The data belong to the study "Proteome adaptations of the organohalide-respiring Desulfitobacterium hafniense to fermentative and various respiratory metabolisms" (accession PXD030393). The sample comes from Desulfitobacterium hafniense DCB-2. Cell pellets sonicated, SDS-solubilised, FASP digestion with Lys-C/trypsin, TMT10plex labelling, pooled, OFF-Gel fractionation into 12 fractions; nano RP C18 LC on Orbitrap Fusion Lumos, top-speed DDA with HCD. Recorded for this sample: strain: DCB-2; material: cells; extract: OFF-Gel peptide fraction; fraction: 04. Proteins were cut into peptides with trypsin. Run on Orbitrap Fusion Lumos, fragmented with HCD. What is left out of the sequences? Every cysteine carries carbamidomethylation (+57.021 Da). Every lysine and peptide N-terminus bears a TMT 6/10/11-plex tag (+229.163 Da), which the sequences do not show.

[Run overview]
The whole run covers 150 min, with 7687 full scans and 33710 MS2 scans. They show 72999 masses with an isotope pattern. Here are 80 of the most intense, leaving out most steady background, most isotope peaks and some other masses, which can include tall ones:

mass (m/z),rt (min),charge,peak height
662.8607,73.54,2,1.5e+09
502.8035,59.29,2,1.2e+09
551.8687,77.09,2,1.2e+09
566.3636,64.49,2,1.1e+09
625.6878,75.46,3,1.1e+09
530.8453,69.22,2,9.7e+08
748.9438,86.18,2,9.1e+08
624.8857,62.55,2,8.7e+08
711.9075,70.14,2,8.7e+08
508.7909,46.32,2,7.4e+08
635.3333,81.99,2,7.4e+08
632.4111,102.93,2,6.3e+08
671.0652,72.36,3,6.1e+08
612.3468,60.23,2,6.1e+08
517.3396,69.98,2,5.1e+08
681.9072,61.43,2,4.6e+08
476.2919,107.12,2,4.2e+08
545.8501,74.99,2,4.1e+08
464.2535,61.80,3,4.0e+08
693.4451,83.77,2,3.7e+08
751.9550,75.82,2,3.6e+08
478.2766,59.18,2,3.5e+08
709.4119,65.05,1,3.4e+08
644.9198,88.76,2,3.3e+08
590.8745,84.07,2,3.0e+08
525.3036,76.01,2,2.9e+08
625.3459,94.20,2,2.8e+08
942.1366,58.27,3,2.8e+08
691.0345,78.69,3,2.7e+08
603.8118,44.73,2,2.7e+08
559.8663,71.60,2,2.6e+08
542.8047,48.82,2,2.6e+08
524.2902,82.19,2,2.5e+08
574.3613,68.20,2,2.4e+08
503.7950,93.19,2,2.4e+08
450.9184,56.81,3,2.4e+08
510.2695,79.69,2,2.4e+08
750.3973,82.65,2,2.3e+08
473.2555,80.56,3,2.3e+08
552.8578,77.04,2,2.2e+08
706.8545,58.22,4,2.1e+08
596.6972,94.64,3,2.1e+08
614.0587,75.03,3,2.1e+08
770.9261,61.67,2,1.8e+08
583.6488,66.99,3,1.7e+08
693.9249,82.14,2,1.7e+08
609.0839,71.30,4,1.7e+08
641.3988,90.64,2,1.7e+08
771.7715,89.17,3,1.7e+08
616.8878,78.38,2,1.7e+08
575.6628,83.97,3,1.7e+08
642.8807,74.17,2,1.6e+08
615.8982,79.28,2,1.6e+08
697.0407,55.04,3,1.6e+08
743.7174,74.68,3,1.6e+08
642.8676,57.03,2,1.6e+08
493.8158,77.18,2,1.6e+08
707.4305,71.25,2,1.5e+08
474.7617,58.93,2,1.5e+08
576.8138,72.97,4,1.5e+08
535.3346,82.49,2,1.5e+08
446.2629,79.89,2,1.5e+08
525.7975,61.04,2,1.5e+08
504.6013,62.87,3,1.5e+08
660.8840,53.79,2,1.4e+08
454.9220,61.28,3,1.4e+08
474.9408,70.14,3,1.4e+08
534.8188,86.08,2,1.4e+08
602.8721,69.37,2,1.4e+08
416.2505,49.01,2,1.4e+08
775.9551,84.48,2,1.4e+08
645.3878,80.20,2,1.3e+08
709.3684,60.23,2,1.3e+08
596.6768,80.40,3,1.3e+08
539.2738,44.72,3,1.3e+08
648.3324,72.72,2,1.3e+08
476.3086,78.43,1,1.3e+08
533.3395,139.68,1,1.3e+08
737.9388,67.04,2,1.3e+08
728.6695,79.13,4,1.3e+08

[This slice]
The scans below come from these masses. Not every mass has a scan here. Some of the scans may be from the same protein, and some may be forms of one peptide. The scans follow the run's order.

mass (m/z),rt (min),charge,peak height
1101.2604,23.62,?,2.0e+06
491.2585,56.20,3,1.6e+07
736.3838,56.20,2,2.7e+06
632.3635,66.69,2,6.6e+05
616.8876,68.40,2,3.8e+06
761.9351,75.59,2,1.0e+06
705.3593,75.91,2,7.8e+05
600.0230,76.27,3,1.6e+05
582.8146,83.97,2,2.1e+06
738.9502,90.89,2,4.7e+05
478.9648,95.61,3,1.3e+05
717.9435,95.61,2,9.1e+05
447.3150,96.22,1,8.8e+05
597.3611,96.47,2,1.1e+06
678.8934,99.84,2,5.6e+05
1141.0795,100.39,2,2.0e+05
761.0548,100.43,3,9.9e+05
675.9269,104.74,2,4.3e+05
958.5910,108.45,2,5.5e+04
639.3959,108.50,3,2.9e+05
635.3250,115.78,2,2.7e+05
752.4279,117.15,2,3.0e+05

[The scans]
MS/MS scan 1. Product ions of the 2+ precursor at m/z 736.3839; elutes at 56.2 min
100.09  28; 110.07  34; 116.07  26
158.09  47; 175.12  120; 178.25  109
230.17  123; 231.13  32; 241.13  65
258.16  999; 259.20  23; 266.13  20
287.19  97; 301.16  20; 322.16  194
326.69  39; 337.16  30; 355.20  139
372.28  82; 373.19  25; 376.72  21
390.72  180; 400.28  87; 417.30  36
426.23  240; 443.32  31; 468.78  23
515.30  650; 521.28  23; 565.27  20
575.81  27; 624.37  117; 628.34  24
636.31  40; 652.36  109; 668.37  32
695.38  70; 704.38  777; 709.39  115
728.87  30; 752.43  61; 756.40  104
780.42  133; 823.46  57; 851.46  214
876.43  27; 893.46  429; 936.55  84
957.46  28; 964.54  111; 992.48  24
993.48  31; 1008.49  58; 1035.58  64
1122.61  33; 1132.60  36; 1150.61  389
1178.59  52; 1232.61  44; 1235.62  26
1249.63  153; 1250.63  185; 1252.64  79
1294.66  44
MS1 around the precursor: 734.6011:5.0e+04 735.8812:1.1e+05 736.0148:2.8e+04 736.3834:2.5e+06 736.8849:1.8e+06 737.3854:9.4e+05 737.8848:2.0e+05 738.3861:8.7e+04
Interpreted peaks: 175.12 [y1 +R]; 322.16 [y2 +M[Oxidation]]; 957.46 [y9]; 287.19 [b1 +G]; 400.28 [b2 +L]; 515.30 [b3 +D]; 652.36 [b4 +H]; 709.39 [b5 +G]; 780.42 [b6 +A]; 390.72 [b6++]; 851.46 [b7 +A]; 426.23 [b7++]; 964.54 [b8 +I]; 1035.58 [b9 +A]; 1150.61 [b10 +D]; 575.81 [b10++]; 158.09 [y1-NH3]; 258.16 [y2-CH4SO]; 628.34 [y6-CH4SO]; 373.19 [y7-H2O++]; 756.40 [y8-CH4SO]; 893.46 [y9-CH4SO]; 1008.49 [y10-CH4SO]; 1132.60 [b10-H2O]; 259.20 [a1]; 372.28 [a2]; 624.37 [a4]; 752.43 [a6]; 823.46 [a7]; 936.55 [a8]; 1122.61 [a10]; 704.38 [parent-CH4SO++]; 266.13 [internal HGA]; 337.16 [internal HGAA]; 110.07 [immonium H]; 230.17 [whole tag]
ID: GLDHGAAIADM[Oxidation]R - secure, 99%

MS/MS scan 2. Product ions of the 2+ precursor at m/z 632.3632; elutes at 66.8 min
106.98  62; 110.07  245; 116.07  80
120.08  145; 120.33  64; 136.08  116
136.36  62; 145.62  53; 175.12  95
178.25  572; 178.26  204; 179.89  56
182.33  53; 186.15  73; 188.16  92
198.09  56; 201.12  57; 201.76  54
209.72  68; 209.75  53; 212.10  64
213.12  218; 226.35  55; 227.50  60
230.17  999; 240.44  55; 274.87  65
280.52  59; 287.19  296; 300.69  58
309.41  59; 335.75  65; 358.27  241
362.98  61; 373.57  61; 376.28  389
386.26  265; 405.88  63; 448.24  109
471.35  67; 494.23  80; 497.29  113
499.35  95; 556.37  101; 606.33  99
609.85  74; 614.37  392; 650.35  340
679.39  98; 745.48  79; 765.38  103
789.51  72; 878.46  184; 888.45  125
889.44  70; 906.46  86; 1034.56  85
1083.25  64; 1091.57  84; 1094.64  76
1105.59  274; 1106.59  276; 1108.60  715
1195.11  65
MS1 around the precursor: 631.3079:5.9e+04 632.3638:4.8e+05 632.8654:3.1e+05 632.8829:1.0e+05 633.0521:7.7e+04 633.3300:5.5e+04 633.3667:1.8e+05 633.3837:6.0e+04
Interpreted peaks: 376.28 [y1 +K]; 650.35 [y3 +CN]; 765.38 [y4 +D]; 878.46 [y5 +L]; 287.19 [b1 +G]; 386.26 [b2 +V]; 499.35 [b3 +L]; 614.37 [b4 +D]; 888.45 [b6 +CN]; 358.27 [a2]; 471.35 [a3]; 230.17 [whole tag]
ID: GVLDCNK - probable, 95%

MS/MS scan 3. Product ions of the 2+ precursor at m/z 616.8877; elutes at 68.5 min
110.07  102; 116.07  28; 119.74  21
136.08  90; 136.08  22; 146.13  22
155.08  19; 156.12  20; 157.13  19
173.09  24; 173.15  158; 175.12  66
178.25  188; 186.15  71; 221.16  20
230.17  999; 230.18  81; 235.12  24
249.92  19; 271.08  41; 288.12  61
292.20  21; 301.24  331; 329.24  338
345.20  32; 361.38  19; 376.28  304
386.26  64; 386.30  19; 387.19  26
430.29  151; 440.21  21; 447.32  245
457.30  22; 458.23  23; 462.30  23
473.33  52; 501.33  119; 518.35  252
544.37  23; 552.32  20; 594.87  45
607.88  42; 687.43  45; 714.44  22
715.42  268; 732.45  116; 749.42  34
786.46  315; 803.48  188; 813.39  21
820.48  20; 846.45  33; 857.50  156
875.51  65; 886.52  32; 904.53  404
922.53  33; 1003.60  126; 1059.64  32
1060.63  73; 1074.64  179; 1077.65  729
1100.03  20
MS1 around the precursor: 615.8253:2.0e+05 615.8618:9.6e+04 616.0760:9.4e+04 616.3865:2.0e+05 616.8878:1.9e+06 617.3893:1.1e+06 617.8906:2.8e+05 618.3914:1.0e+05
Interpreted peaks: 376.28 [y1 +K]; 447.32 [y2 +A]; 518.35 [y3 +A]; 732.45 [y5 +DV]; 803.48 [y6 +A]; 904.53 [y7 +T]; 329.24 [b1 +V]; 430.29 [b2 +T]; 501.33 [b3 +A]; 715.42 [b5 +DV]; 786.46 [b6 +A]; 857.50 [b7 +A]; 714.44 [y5-H2O]; 886.52 [y7-H2O]; 301.24 [a1]; 473.33 [a3]; 687.43 [a5]; 607.88 [parent-H2O++]; 155.08 [internal TA-H2O]; 173.09 [internal TA]; 288.12 [internal TAD]; 387.19 [internal TADV]; 230.17 [whole tag]
ID: VTADVAAK - secure, 99%

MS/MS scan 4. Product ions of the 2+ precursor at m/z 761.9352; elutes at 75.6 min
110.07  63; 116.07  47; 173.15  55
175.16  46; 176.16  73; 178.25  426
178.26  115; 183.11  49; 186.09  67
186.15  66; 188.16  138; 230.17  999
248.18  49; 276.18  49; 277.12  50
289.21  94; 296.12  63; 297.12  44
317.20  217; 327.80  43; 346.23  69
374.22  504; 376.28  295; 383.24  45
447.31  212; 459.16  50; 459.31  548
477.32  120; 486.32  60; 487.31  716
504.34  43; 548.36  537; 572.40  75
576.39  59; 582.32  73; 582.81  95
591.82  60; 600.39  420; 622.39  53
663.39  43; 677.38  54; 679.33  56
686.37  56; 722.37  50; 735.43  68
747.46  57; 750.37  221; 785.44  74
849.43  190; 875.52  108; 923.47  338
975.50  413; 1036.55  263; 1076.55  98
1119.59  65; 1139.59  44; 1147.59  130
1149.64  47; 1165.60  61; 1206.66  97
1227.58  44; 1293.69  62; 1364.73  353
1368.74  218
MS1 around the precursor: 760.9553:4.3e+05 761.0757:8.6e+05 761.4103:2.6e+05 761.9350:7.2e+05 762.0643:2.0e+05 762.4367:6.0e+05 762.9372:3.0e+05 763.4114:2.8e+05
Interpreted peaks: 376.28 [y1 +K]; 447.31 [y2 +A]; 548.36 [y3 +T]; 663.39 [y4 +D]; 923.47 [y6 +M[Oxidation]P[Oxidation]]; 1036.55 [y7 +I]; 1149.64 [y8 +I]; 1206.66 [y9 +G]; 317.20 [b1 +S]; 374.22 [b2 +G]; 487.31 [b3 +I]; 600.39 [b4 +I]; 975.50 [b7 +M[Oxidation]P[Oxidation]D]; 1076.55 [b8 +T]; 1147.59 [b9 +A]; 289.21 [a1]; 346.23 [a2]; 459.31 [a3]; 572.40 [a4]; 1119.59 [a9]; 230.17 [whole tag]
ID: SGIIM[Oxidation]P[Oxidation]DTAK - probable, 90%

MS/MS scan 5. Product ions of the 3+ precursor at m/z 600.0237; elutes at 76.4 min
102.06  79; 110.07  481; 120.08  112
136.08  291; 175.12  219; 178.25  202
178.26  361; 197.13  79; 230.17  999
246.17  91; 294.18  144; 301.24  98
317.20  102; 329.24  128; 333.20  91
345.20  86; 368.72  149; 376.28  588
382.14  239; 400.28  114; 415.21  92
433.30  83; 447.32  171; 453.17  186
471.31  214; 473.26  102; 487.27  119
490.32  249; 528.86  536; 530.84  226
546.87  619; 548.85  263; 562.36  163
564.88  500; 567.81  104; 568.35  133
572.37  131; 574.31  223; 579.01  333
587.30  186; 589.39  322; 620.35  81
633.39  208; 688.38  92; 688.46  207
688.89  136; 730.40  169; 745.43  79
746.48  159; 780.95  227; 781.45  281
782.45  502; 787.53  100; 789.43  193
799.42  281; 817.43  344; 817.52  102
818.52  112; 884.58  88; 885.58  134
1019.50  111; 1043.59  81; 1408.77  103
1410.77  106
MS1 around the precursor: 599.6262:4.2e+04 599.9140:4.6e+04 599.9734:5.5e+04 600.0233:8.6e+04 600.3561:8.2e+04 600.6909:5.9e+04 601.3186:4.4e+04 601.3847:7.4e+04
Interpreted peaks: 376.28 [y1 +K]; 490.32 [y2 +N]; 589.39 [y3 +V]; 688.46 [y4 +V]; 787.53 [y5 +V]; 884.58 [y6 +P]; 317.20 [b1 +S]; 574.31 [b3 +QE]; 730.40 [b5 +VG]; 817.43 [b6 +S]; 572.37 [y3-NH3]; 799.42 [b6-H2O]; 789.43 [a6]; 294.18 [internal PPV]; 102.06 [immonium E]; 230.17 [whole tag]
ID: SQEVGSPPVVVNK - secure, 99%

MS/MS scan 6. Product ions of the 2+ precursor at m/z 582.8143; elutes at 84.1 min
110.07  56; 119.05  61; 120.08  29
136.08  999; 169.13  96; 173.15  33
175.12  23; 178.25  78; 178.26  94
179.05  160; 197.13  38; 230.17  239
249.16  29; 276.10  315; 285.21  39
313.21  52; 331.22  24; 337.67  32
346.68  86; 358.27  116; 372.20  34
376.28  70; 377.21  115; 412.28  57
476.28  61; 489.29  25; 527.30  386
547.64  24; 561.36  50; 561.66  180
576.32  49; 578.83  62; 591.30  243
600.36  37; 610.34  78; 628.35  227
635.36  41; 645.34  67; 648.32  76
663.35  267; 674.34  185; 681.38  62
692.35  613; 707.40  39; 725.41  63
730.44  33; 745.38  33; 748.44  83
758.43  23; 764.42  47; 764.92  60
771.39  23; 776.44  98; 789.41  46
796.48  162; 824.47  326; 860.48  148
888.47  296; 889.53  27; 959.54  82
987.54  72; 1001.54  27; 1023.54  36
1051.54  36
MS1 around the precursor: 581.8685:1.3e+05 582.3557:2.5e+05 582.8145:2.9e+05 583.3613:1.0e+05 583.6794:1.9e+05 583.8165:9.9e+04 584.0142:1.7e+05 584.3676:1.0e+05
Interpreted peaks: 179.05 [y1 +C]; 276.10 [y2 +P]; 331.22 [b1 +T]; 489.29 [b3 +GT]; 576.32 [b4 +S]; 663.35 [b5 +S]; 776.44 [b6 +I]; 889.53 [b7 +L]; 645.34 [b5-H2O]; 758.43 [b6-H2O]; 635.36 [a5]; 748.44 [a6]; 230.17 [whole tag]
ID: TGTSSILPC - probable, 90%

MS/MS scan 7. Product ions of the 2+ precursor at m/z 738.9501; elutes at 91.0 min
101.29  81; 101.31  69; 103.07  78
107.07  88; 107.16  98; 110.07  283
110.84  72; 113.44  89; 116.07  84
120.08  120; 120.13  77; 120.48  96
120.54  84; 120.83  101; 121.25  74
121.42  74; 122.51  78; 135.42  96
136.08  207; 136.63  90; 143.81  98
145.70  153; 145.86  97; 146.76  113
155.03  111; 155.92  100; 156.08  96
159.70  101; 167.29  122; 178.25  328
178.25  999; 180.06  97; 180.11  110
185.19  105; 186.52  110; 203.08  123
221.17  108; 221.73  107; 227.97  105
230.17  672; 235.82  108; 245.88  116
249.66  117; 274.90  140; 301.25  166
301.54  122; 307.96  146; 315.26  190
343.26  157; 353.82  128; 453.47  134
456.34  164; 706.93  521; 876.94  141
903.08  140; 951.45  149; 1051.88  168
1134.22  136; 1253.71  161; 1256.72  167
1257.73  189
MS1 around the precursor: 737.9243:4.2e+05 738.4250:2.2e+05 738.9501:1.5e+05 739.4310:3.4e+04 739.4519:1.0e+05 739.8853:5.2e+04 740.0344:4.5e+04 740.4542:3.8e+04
Interpreted peaks: -
ID: unidentified

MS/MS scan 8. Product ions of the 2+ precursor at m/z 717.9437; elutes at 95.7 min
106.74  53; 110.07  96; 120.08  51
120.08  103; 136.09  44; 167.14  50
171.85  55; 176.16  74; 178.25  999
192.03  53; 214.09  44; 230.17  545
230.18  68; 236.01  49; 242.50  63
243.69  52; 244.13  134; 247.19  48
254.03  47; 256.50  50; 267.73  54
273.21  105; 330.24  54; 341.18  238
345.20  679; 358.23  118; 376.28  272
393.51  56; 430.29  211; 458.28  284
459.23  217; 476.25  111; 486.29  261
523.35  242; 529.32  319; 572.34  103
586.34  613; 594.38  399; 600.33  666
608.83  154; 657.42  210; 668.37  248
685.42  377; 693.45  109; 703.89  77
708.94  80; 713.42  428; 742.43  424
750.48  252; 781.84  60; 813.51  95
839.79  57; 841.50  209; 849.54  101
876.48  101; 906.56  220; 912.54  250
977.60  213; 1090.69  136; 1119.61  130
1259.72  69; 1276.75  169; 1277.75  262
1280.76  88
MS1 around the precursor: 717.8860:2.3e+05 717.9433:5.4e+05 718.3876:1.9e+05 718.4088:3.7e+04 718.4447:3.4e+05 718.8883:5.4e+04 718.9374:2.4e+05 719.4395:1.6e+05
Interpreted peaks: 376.28 [y1 +K]; 523.35 [y2 +F]; 594.38 [y3 +A]; 693.45 [y4 +V]; 750.48 [y5 +G]; 849.54 [y6 +V]; 906.56 [y7 +G]; 977.60 [y8 +A]; 1090.69 [y9 +L]; 345.20 [b1 +D]; 458.28 [b2 +L]; 529.32 [b3 +A]; 586.34 [b4 +G]; 685.42 [b5 +V]; 742.43 [b6 +G]; 841.50 [b7 +V]; 912.54 [b8 +A]; 430.29 [a2]; 657.42 [a5]; 813.51 [a7]; 708.94 [parent-H2O++]; 120.08 [immonium F]; 230.17 [whole tag]
ID: DLAGVGVAFK - secure, 99%

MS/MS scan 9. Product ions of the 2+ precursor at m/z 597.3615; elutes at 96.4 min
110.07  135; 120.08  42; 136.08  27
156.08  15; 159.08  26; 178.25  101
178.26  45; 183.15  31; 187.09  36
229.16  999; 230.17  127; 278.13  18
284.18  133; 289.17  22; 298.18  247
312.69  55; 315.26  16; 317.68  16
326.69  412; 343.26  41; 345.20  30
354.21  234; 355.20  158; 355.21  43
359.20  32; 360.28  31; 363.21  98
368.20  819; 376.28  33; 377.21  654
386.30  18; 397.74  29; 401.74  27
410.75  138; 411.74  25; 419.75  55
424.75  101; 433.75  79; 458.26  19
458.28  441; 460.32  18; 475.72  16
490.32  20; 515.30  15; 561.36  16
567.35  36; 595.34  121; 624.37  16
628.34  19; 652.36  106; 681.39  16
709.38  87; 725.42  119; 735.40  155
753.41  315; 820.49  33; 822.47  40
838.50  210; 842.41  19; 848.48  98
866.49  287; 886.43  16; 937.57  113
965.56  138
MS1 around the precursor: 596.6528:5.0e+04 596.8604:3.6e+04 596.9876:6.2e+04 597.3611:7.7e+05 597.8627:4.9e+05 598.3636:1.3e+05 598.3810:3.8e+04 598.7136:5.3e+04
Interpreted peaks: 229.16 [y2 +PL]; 343.26 [b1 +L]; 458.28 [b2 +D]; 595.34 [b3 +H]; 652.36 [b4 +G]; 326.69 [b4++]; 753.41 [b5 +T]; 377.21 [b5++]; 866.49 [b6 +L]; 433.75 [b6++]; 965.56 [b7 +V]; 317.68 [b4-H2O++]; 735.40 [b5-H2O]; 368.20 [b5-H2O++]; 848.48 [b6-H2O]; 424.75 [b6-H2O++]; 315.26 [a1]; 567.35 [a3]; 624.37 [a4]; 725.42 [a5]; 838.50 [a6]; 937.57 [a7]; 159.08 [internal GT]; 110.07 [immonium H]; 230.17 [whole tag]
ID: LDHGTLVPL - secure, 99%

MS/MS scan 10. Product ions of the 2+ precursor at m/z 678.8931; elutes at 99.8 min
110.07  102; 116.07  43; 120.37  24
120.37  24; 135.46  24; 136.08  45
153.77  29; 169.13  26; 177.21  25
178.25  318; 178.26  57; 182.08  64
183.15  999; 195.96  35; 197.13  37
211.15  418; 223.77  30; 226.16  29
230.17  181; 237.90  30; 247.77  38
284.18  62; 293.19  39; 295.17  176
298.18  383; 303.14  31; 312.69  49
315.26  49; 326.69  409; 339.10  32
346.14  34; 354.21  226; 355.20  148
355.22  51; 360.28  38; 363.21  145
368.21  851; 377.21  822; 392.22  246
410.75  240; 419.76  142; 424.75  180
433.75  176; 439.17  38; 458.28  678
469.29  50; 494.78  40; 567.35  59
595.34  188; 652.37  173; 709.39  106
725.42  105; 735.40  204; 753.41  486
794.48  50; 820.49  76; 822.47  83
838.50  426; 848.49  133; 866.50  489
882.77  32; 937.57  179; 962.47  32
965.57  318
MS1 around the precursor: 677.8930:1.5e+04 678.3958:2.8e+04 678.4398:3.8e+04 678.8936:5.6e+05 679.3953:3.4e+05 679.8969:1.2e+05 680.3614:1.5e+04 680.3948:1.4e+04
Relative to scan 9, the neutral mass is about 163.06 Da heavier. The peaks in common include scan 9's b2, b3, b4, b5, b5++, b6, b6++ and b7. Moved by the same mass: that scan's y2 to 392.22 (y3 here).
Interpreted peaks: 182.08 [y1 +Y]; 295.17 [y2 +L]; 392.22 [y3 +P]; 458.28 [b2 +LD]; 595.34 [b3 +H]; 652.37 [b4 +G]; 753.41 [b5 +T]; 377.21 [b5++]; 866.50 [b6 +L]; 433.75 [b6++]; 965.57 [b7 +V]; 735.40 [b5-H2O]; 368.21 [b5-H2O++]; 848.49 [b6-H2O]; 424.75 [b6-H2O++]; 315.26 [a1]; 567.35 [a3]; 725.42 [a5]; 838.50 [a6]; 937.57 [a7]; 169.13 [internal VP-CO]; 183.15 [internal PL-CO]; 197.13 [internal VP]; 211.15 [internal PL]; 110.07 [immonium H]; 136.08 [immonium Y]; 230.17 [whole tag]
ID: LDHGTLVPLY - secure, 99%

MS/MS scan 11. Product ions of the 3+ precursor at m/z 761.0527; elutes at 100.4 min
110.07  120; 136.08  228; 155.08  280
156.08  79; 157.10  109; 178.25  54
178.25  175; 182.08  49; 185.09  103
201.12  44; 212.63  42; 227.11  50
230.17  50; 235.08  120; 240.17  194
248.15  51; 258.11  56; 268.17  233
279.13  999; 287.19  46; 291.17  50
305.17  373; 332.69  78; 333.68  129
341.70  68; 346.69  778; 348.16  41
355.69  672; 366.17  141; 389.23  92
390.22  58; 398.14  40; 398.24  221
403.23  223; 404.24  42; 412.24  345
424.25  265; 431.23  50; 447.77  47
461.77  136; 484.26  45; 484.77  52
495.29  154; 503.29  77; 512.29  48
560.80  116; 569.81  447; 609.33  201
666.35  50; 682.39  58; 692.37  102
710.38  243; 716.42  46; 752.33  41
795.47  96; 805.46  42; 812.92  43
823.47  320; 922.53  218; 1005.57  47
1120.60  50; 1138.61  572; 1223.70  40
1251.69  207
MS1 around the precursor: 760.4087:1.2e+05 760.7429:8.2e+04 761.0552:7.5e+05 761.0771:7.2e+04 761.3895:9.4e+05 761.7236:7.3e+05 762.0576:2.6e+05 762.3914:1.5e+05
Interpreted peaks: 182.08 [y1 +Y]; 279.13 [y2 +P]; 366.17 [y3 +S]; 287.19 [b1 +G]; 424.25 [b2 +H]; 212.63 [b2++]; 495.29 [b3 +A]; 248.15 [b3++]; 609.33 [b4 +N]; 305.17 [b4++]; 710.38 [b5 +T]; 355.69 [b5++]; 823.47 [b6 +L]; 412.24 [b6++]; 922.53 [b7 +V]; 461.77 [b7++]; 512.29 [b8++ +T]; 1138.61 [b9 +D]; 569.81 [b9++]; 1251.69 [b10 +L]; 348.16 [y3-H2O]; 692.37 [b5-H2O]; 346.69 [b5-H2O++]; 805.46 [b6-H2O]; 403.23 [b6-H2O++]; 1005.57 [b8-H2O]; 503.29 [b8-H2O++]; 1120.60 [b9-H2O]; 560.80 [b9-H2O++]; 682.39 [a5]; 795.47 [a6]; 1223.70 [a10]; 157.10 [internal SP-CO]; 185.09 [internal SP]; 201.12 [internal VT]; 110.07 [immonium H]; 136.08 [immonium Y]; 230.17 [whole tag]
ID: GHANTLVTDLP[Oxidation]GIYSMSPY - favoured, 70%; else GHANTLVTDLPGIYSM[Oxidation]SPY - outside chance, 25%
Positional isomers that this scan does not fully resolve.

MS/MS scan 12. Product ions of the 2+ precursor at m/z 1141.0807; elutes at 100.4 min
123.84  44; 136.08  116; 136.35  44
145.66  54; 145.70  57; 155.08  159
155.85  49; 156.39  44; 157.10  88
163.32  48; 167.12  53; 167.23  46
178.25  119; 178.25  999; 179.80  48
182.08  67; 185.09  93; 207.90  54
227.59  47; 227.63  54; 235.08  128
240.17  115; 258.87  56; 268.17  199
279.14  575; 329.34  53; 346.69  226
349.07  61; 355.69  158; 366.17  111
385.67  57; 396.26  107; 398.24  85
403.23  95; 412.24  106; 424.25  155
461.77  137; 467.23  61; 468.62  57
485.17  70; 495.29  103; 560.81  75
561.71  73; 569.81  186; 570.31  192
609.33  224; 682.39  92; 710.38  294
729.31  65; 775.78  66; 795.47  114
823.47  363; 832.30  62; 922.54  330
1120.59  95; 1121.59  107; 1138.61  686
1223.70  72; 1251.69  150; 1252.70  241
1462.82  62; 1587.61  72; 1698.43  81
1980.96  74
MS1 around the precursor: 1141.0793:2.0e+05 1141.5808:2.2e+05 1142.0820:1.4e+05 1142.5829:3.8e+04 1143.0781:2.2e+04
Interpreted peaks: 182.08 [y1 +Y]; 279.14 [y2 +P]; 366.17 [y3 +S]; 424.25 [b2 +GH]; 495.29 [b3 +A]; 609.33 [b4 +N]; 710.38 [b5 +T]; 823.47 [b6 +L]; 922.54 [b7 +V]; 1138.61 [b9 +TD]; 569.81 [b9++]; 1251.69 [b10 +L]; 1120.59 [b9-H2O]; 1121.59 [b9-NH3]; 560.81 [b9-H2O++]; 396.26 [a2]; 682.39 [a5]; 795.47 [a6]; 1223.70 [a10]; 157.10 [internal SP-CO]; 185.09 [internal SP]; 136.08 [immonium Y]; 570.31 [b9++ isotope]
ID: GHANTLVTDLP[Oxidation]GIYSMSPY - uncertain, 50%; else GHANTLVTDLPGIYSM[Oxidation]SPY - uncertain, 50%
Positional isomers that this scan does not fully resolve.

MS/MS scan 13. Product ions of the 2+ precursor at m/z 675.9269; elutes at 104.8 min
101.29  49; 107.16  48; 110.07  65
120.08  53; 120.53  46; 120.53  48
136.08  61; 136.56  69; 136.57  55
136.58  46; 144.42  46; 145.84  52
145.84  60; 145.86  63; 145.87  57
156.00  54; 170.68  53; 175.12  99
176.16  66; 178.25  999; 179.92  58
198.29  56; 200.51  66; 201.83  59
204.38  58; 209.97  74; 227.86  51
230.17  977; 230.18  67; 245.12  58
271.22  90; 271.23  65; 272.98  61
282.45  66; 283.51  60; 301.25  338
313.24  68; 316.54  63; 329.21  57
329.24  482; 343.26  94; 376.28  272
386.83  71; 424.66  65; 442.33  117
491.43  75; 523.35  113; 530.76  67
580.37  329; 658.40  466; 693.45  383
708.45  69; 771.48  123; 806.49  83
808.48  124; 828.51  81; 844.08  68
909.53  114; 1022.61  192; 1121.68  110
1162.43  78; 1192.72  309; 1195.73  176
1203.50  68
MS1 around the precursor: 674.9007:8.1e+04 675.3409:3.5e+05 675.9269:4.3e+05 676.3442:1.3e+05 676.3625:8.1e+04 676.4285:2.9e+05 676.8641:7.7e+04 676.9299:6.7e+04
Interpreted peaks: 376.28 [y1 +K]; 523.35 [y2 +F]; 580.37 [y3 +G]; 693.45 [y4 +L]; 808.48 [y5 +D]; 909.53 [y6 +T]; 1022.61 [y7 +L]; 329.24 [b1 +V]; 442.33 [b2 +L]; 658.40 [b4 +TD]; 771.48 [b5 +L]; 828.51 [b6 +G]; 301.25 [a1]; 120.08 [immonium F]; 230.17 [whole tag]
ID: VLTDLGFK - secure, 99%

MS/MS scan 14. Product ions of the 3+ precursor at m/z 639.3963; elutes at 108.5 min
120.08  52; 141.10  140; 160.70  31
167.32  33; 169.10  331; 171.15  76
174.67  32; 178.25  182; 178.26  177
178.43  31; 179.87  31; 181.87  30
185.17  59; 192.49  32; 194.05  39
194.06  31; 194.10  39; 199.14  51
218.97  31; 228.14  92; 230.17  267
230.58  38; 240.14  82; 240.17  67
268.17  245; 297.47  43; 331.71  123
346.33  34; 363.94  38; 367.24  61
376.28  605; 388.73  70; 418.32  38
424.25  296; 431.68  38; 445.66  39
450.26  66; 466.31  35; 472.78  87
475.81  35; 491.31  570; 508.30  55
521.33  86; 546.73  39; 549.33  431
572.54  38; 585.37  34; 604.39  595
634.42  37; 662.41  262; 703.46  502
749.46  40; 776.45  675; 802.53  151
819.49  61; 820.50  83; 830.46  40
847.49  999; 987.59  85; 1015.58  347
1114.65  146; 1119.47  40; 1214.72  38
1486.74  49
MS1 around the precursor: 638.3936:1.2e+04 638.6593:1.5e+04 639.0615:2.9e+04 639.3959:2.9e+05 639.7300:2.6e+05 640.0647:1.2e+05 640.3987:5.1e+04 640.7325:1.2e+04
Interpreted peaks: 376.28 [y1 +K]; 491.31 [y2 +D]; 604.39 [y3 +L]; 703.46 [y4 +V]; 802.53 [y5 +V]; 450.26 [b2 +YG]; 549.33 [b3 +V]; 662.41 [b4 +I]; 776.45 [b5 +N]; 847.49 [b6 +A]; 1015.58 [b8 +PA]; 1114.65 [b9 +V]; 830.46 [b6-NH3]; 521.33 [a3]; 634.42 [a4]; 819.49 [a6]; 987.59 [a8]; 141.10 [internal AP-CO]; 169.10 [internal AP]; 171.15 [internal VV-CO]; 199.14 [internal VV]; 228.14 [internal IN]; 240.14 [internal APA]; 268.17 [internal PAV]; 367.24 [internal PAVV]; 466.31 [internal PAVVV]; 230.17 [whole tag]
ID: YGVINAPAVVVLDK - secure, 99%

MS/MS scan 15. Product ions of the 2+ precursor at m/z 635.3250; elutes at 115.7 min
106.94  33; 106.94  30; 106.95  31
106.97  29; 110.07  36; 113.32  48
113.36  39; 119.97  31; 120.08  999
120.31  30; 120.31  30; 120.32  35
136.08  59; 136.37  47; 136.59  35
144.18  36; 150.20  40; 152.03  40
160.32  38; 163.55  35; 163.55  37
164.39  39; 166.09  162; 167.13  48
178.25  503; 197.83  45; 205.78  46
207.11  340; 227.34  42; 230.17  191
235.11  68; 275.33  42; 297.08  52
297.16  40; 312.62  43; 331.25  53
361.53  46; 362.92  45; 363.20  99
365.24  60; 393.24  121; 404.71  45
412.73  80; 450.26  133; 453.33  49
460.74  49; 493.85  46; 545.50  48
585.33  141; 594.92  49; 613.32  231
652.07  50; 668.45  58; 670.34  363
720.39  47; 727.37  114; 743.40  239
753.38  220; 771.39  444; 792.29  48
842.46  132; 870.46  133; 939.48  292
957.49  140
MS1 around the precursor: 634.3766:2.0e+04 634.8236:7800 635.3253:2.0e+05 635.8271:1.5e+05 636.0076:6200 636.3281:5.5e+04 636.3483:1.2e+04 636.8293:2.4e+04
Interpreted peaks: 166.09 [y1 +F]; 393.24 [b1 +Y]; 450.26 [b2 +G]; 613.32 [b3 +Y]; 670.34 [b4 +G]; 771.39 [b5 +T]; 870.46 [b6 +V]; 957.49 [b7 +S]; 753.38 [b5-H2O]; 939.48 [b7-H2O]; 365.24 [a1]; 585.33 [a3]; 743.40 [a5]; 842.46 [a6]; 207.11 [internal SF-CO]; 235.11 [internal SF]; 120.08 [immonium F]; 136.08 [immonium Y]; 230.17 [whole tag]
ID: YGYGTVSFF - secure, 99%

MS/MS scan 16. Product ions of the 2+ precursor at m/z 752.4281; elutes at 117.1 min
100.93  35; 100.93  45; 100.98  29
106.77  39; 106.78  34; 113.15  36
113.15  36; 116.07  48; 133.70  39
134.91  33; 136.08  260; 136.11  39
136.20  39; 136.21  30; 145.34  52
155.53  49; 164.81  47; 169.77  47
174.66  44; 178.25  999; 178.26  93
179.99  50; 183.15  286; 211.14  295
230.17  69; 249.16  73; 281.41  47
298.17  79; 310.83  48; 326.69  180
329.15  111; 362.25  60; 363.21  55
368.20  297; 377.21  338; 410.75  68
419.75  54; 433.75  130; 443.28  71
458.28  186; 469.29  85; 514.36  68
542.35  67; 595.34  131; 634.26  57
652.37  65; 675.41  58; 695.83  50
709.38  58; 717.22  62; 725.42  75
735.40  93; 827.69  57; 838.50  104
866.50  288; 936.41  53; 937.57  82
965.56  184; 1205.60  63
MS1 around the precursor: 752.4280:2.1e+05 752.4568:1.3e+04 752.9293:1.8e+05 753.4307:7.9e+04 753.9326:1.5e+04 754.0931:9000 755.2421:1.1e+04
Against scan 10, this peptide measures about 147.07 Da heavier. Shared peaks include that scan's b2, b3, b4, b5++, b6, b6++ and b7. Moved by the same mass: that scan's y1 to 329.15 (y2 here).
Interpreted peaks: 329.15 [y2 +YF]; 458.28 [b2 +LD]; 595.34 [b3 +H]; 652.37 [b4 +G]; 377.21 [b5++ +T]; 866.50 [b6 +L]; 433.75 [b6++]; 965.56 [b7 +V]; 735.40 [b5-H2O]; 368.20 [b5-H2O++]; 838.50 [a6]; 937.57 [a7]; 136.08 [immonium Y]; 230.17 [whole tag]
ID: LDHGTLVPLYF - secure, 99%

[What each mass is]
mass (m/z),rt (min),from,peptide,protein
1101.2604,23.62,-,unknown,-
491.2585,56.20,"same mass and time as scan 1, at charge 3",GLDHGAAIADM[Oxidation]R,Ferrous iron transport protein B (B8G0U1)
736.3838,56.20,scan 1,GLDHGAAIADM[Oxidation]R,Ferrous iron transport protein B (B8G0U1)
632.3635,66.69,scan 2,GVLDCNK,FAD-dependent pyridine nucleotide-disulphide oxidoreductase (B8FX37)
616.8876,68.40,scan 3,VTADVAAK,"Chain A, iron Centre cytochrome c protein (B8G2D7)"
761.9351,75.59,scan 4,SGIIM[Oxidation]P[Oxidation]DTAK,groES
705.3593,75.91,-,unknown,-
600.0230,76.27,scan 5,SQEVGSPPVVVNK,"Phosphonate ABC transporter, periplasmic phosphonate-binding protein (B8G135)"
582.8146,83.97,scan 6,TGTSSILPC,FAD-dependent pyridine nucleotide-disulphide oxidoreductase (B8FX37)
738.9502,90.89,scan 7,unknown,-
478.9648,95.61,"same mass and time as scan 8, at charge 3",DLAGVGVAFK,Single-stranded-DNA-specific exonuclease RecJ (B8FQU1)
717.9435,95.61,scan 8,DLAGVGVAFK,Single-stranded-DNA-specific exonuclease RecJ (B8FQU1)
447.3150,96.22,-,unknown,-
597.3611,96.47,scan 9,LDHGTLVPL,AMMECR1 domain protein (B8FW94)
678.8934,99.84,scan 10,LDHGTLVPLY,AMMECR1 domain protein (B8FW94)
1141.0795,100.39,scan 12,GHANTLVTDLP[Oxidation]GIYSMSPY (site uncertain),Ferrous iron transport protein B (B8G0U1)
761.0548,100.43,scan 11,GHANTLVTDLP[Oxidation]GIYSMSPY (site uncertain),Ferrous iron transport protein B (B8G0U1)
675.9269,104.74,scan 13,VLTDLGFK,Single-stranded-DNA-specific exonuclease RecJ (B8FQU1)
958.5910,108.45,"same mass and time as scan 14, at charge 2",YGVINAPAVVVLDK,FAD-dependent pyridine nucleotide-disulphide oxidoreductase (B8FX37)
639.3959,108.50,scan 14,YGVINAPAVVVLDK,FAD-dependent pyridine nucleotide-disulphide oxidoreductase (B8FX37)
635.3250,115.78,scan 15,YGYGTVSFF,Uroporphyrinogen decarboxylase (URO-D) domain-containing protein (B8FSB3)
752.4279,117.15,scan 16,LDHGTLVPLYF,AMMECR1 domain protein (B8FW94)

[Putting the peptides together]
- Scans 1, 11 and 12: 2 peptides of Ferrous iron transport protein B (Dhaf_0292, B8G0U1). These scans cover residues 159-177 and 357-368 of its 784 residues.
- Scans 2, 6 and 14: 3 peptides of FAD-dependent pyridine nucleotide-disulphide oxidoreductase (Dhaf_0860, B8FX37). These scans cover residues 179-185, 224-232 and 370-383 of its 403 residues.
- Scans 8 and 13: 2 peptides of Single-stranded-DNA-specific exonuclease RecJ (Dhaf_3611, B8FQU1). These scans cover residues 104-111 and 197-206 of its 801 residues.
- Scans 9, 10 and 16: 3 peptides of AMMECR1 domain protein (Dhaf_2680, B8FW94). These scans cover residues 111-121 of its 420 residues.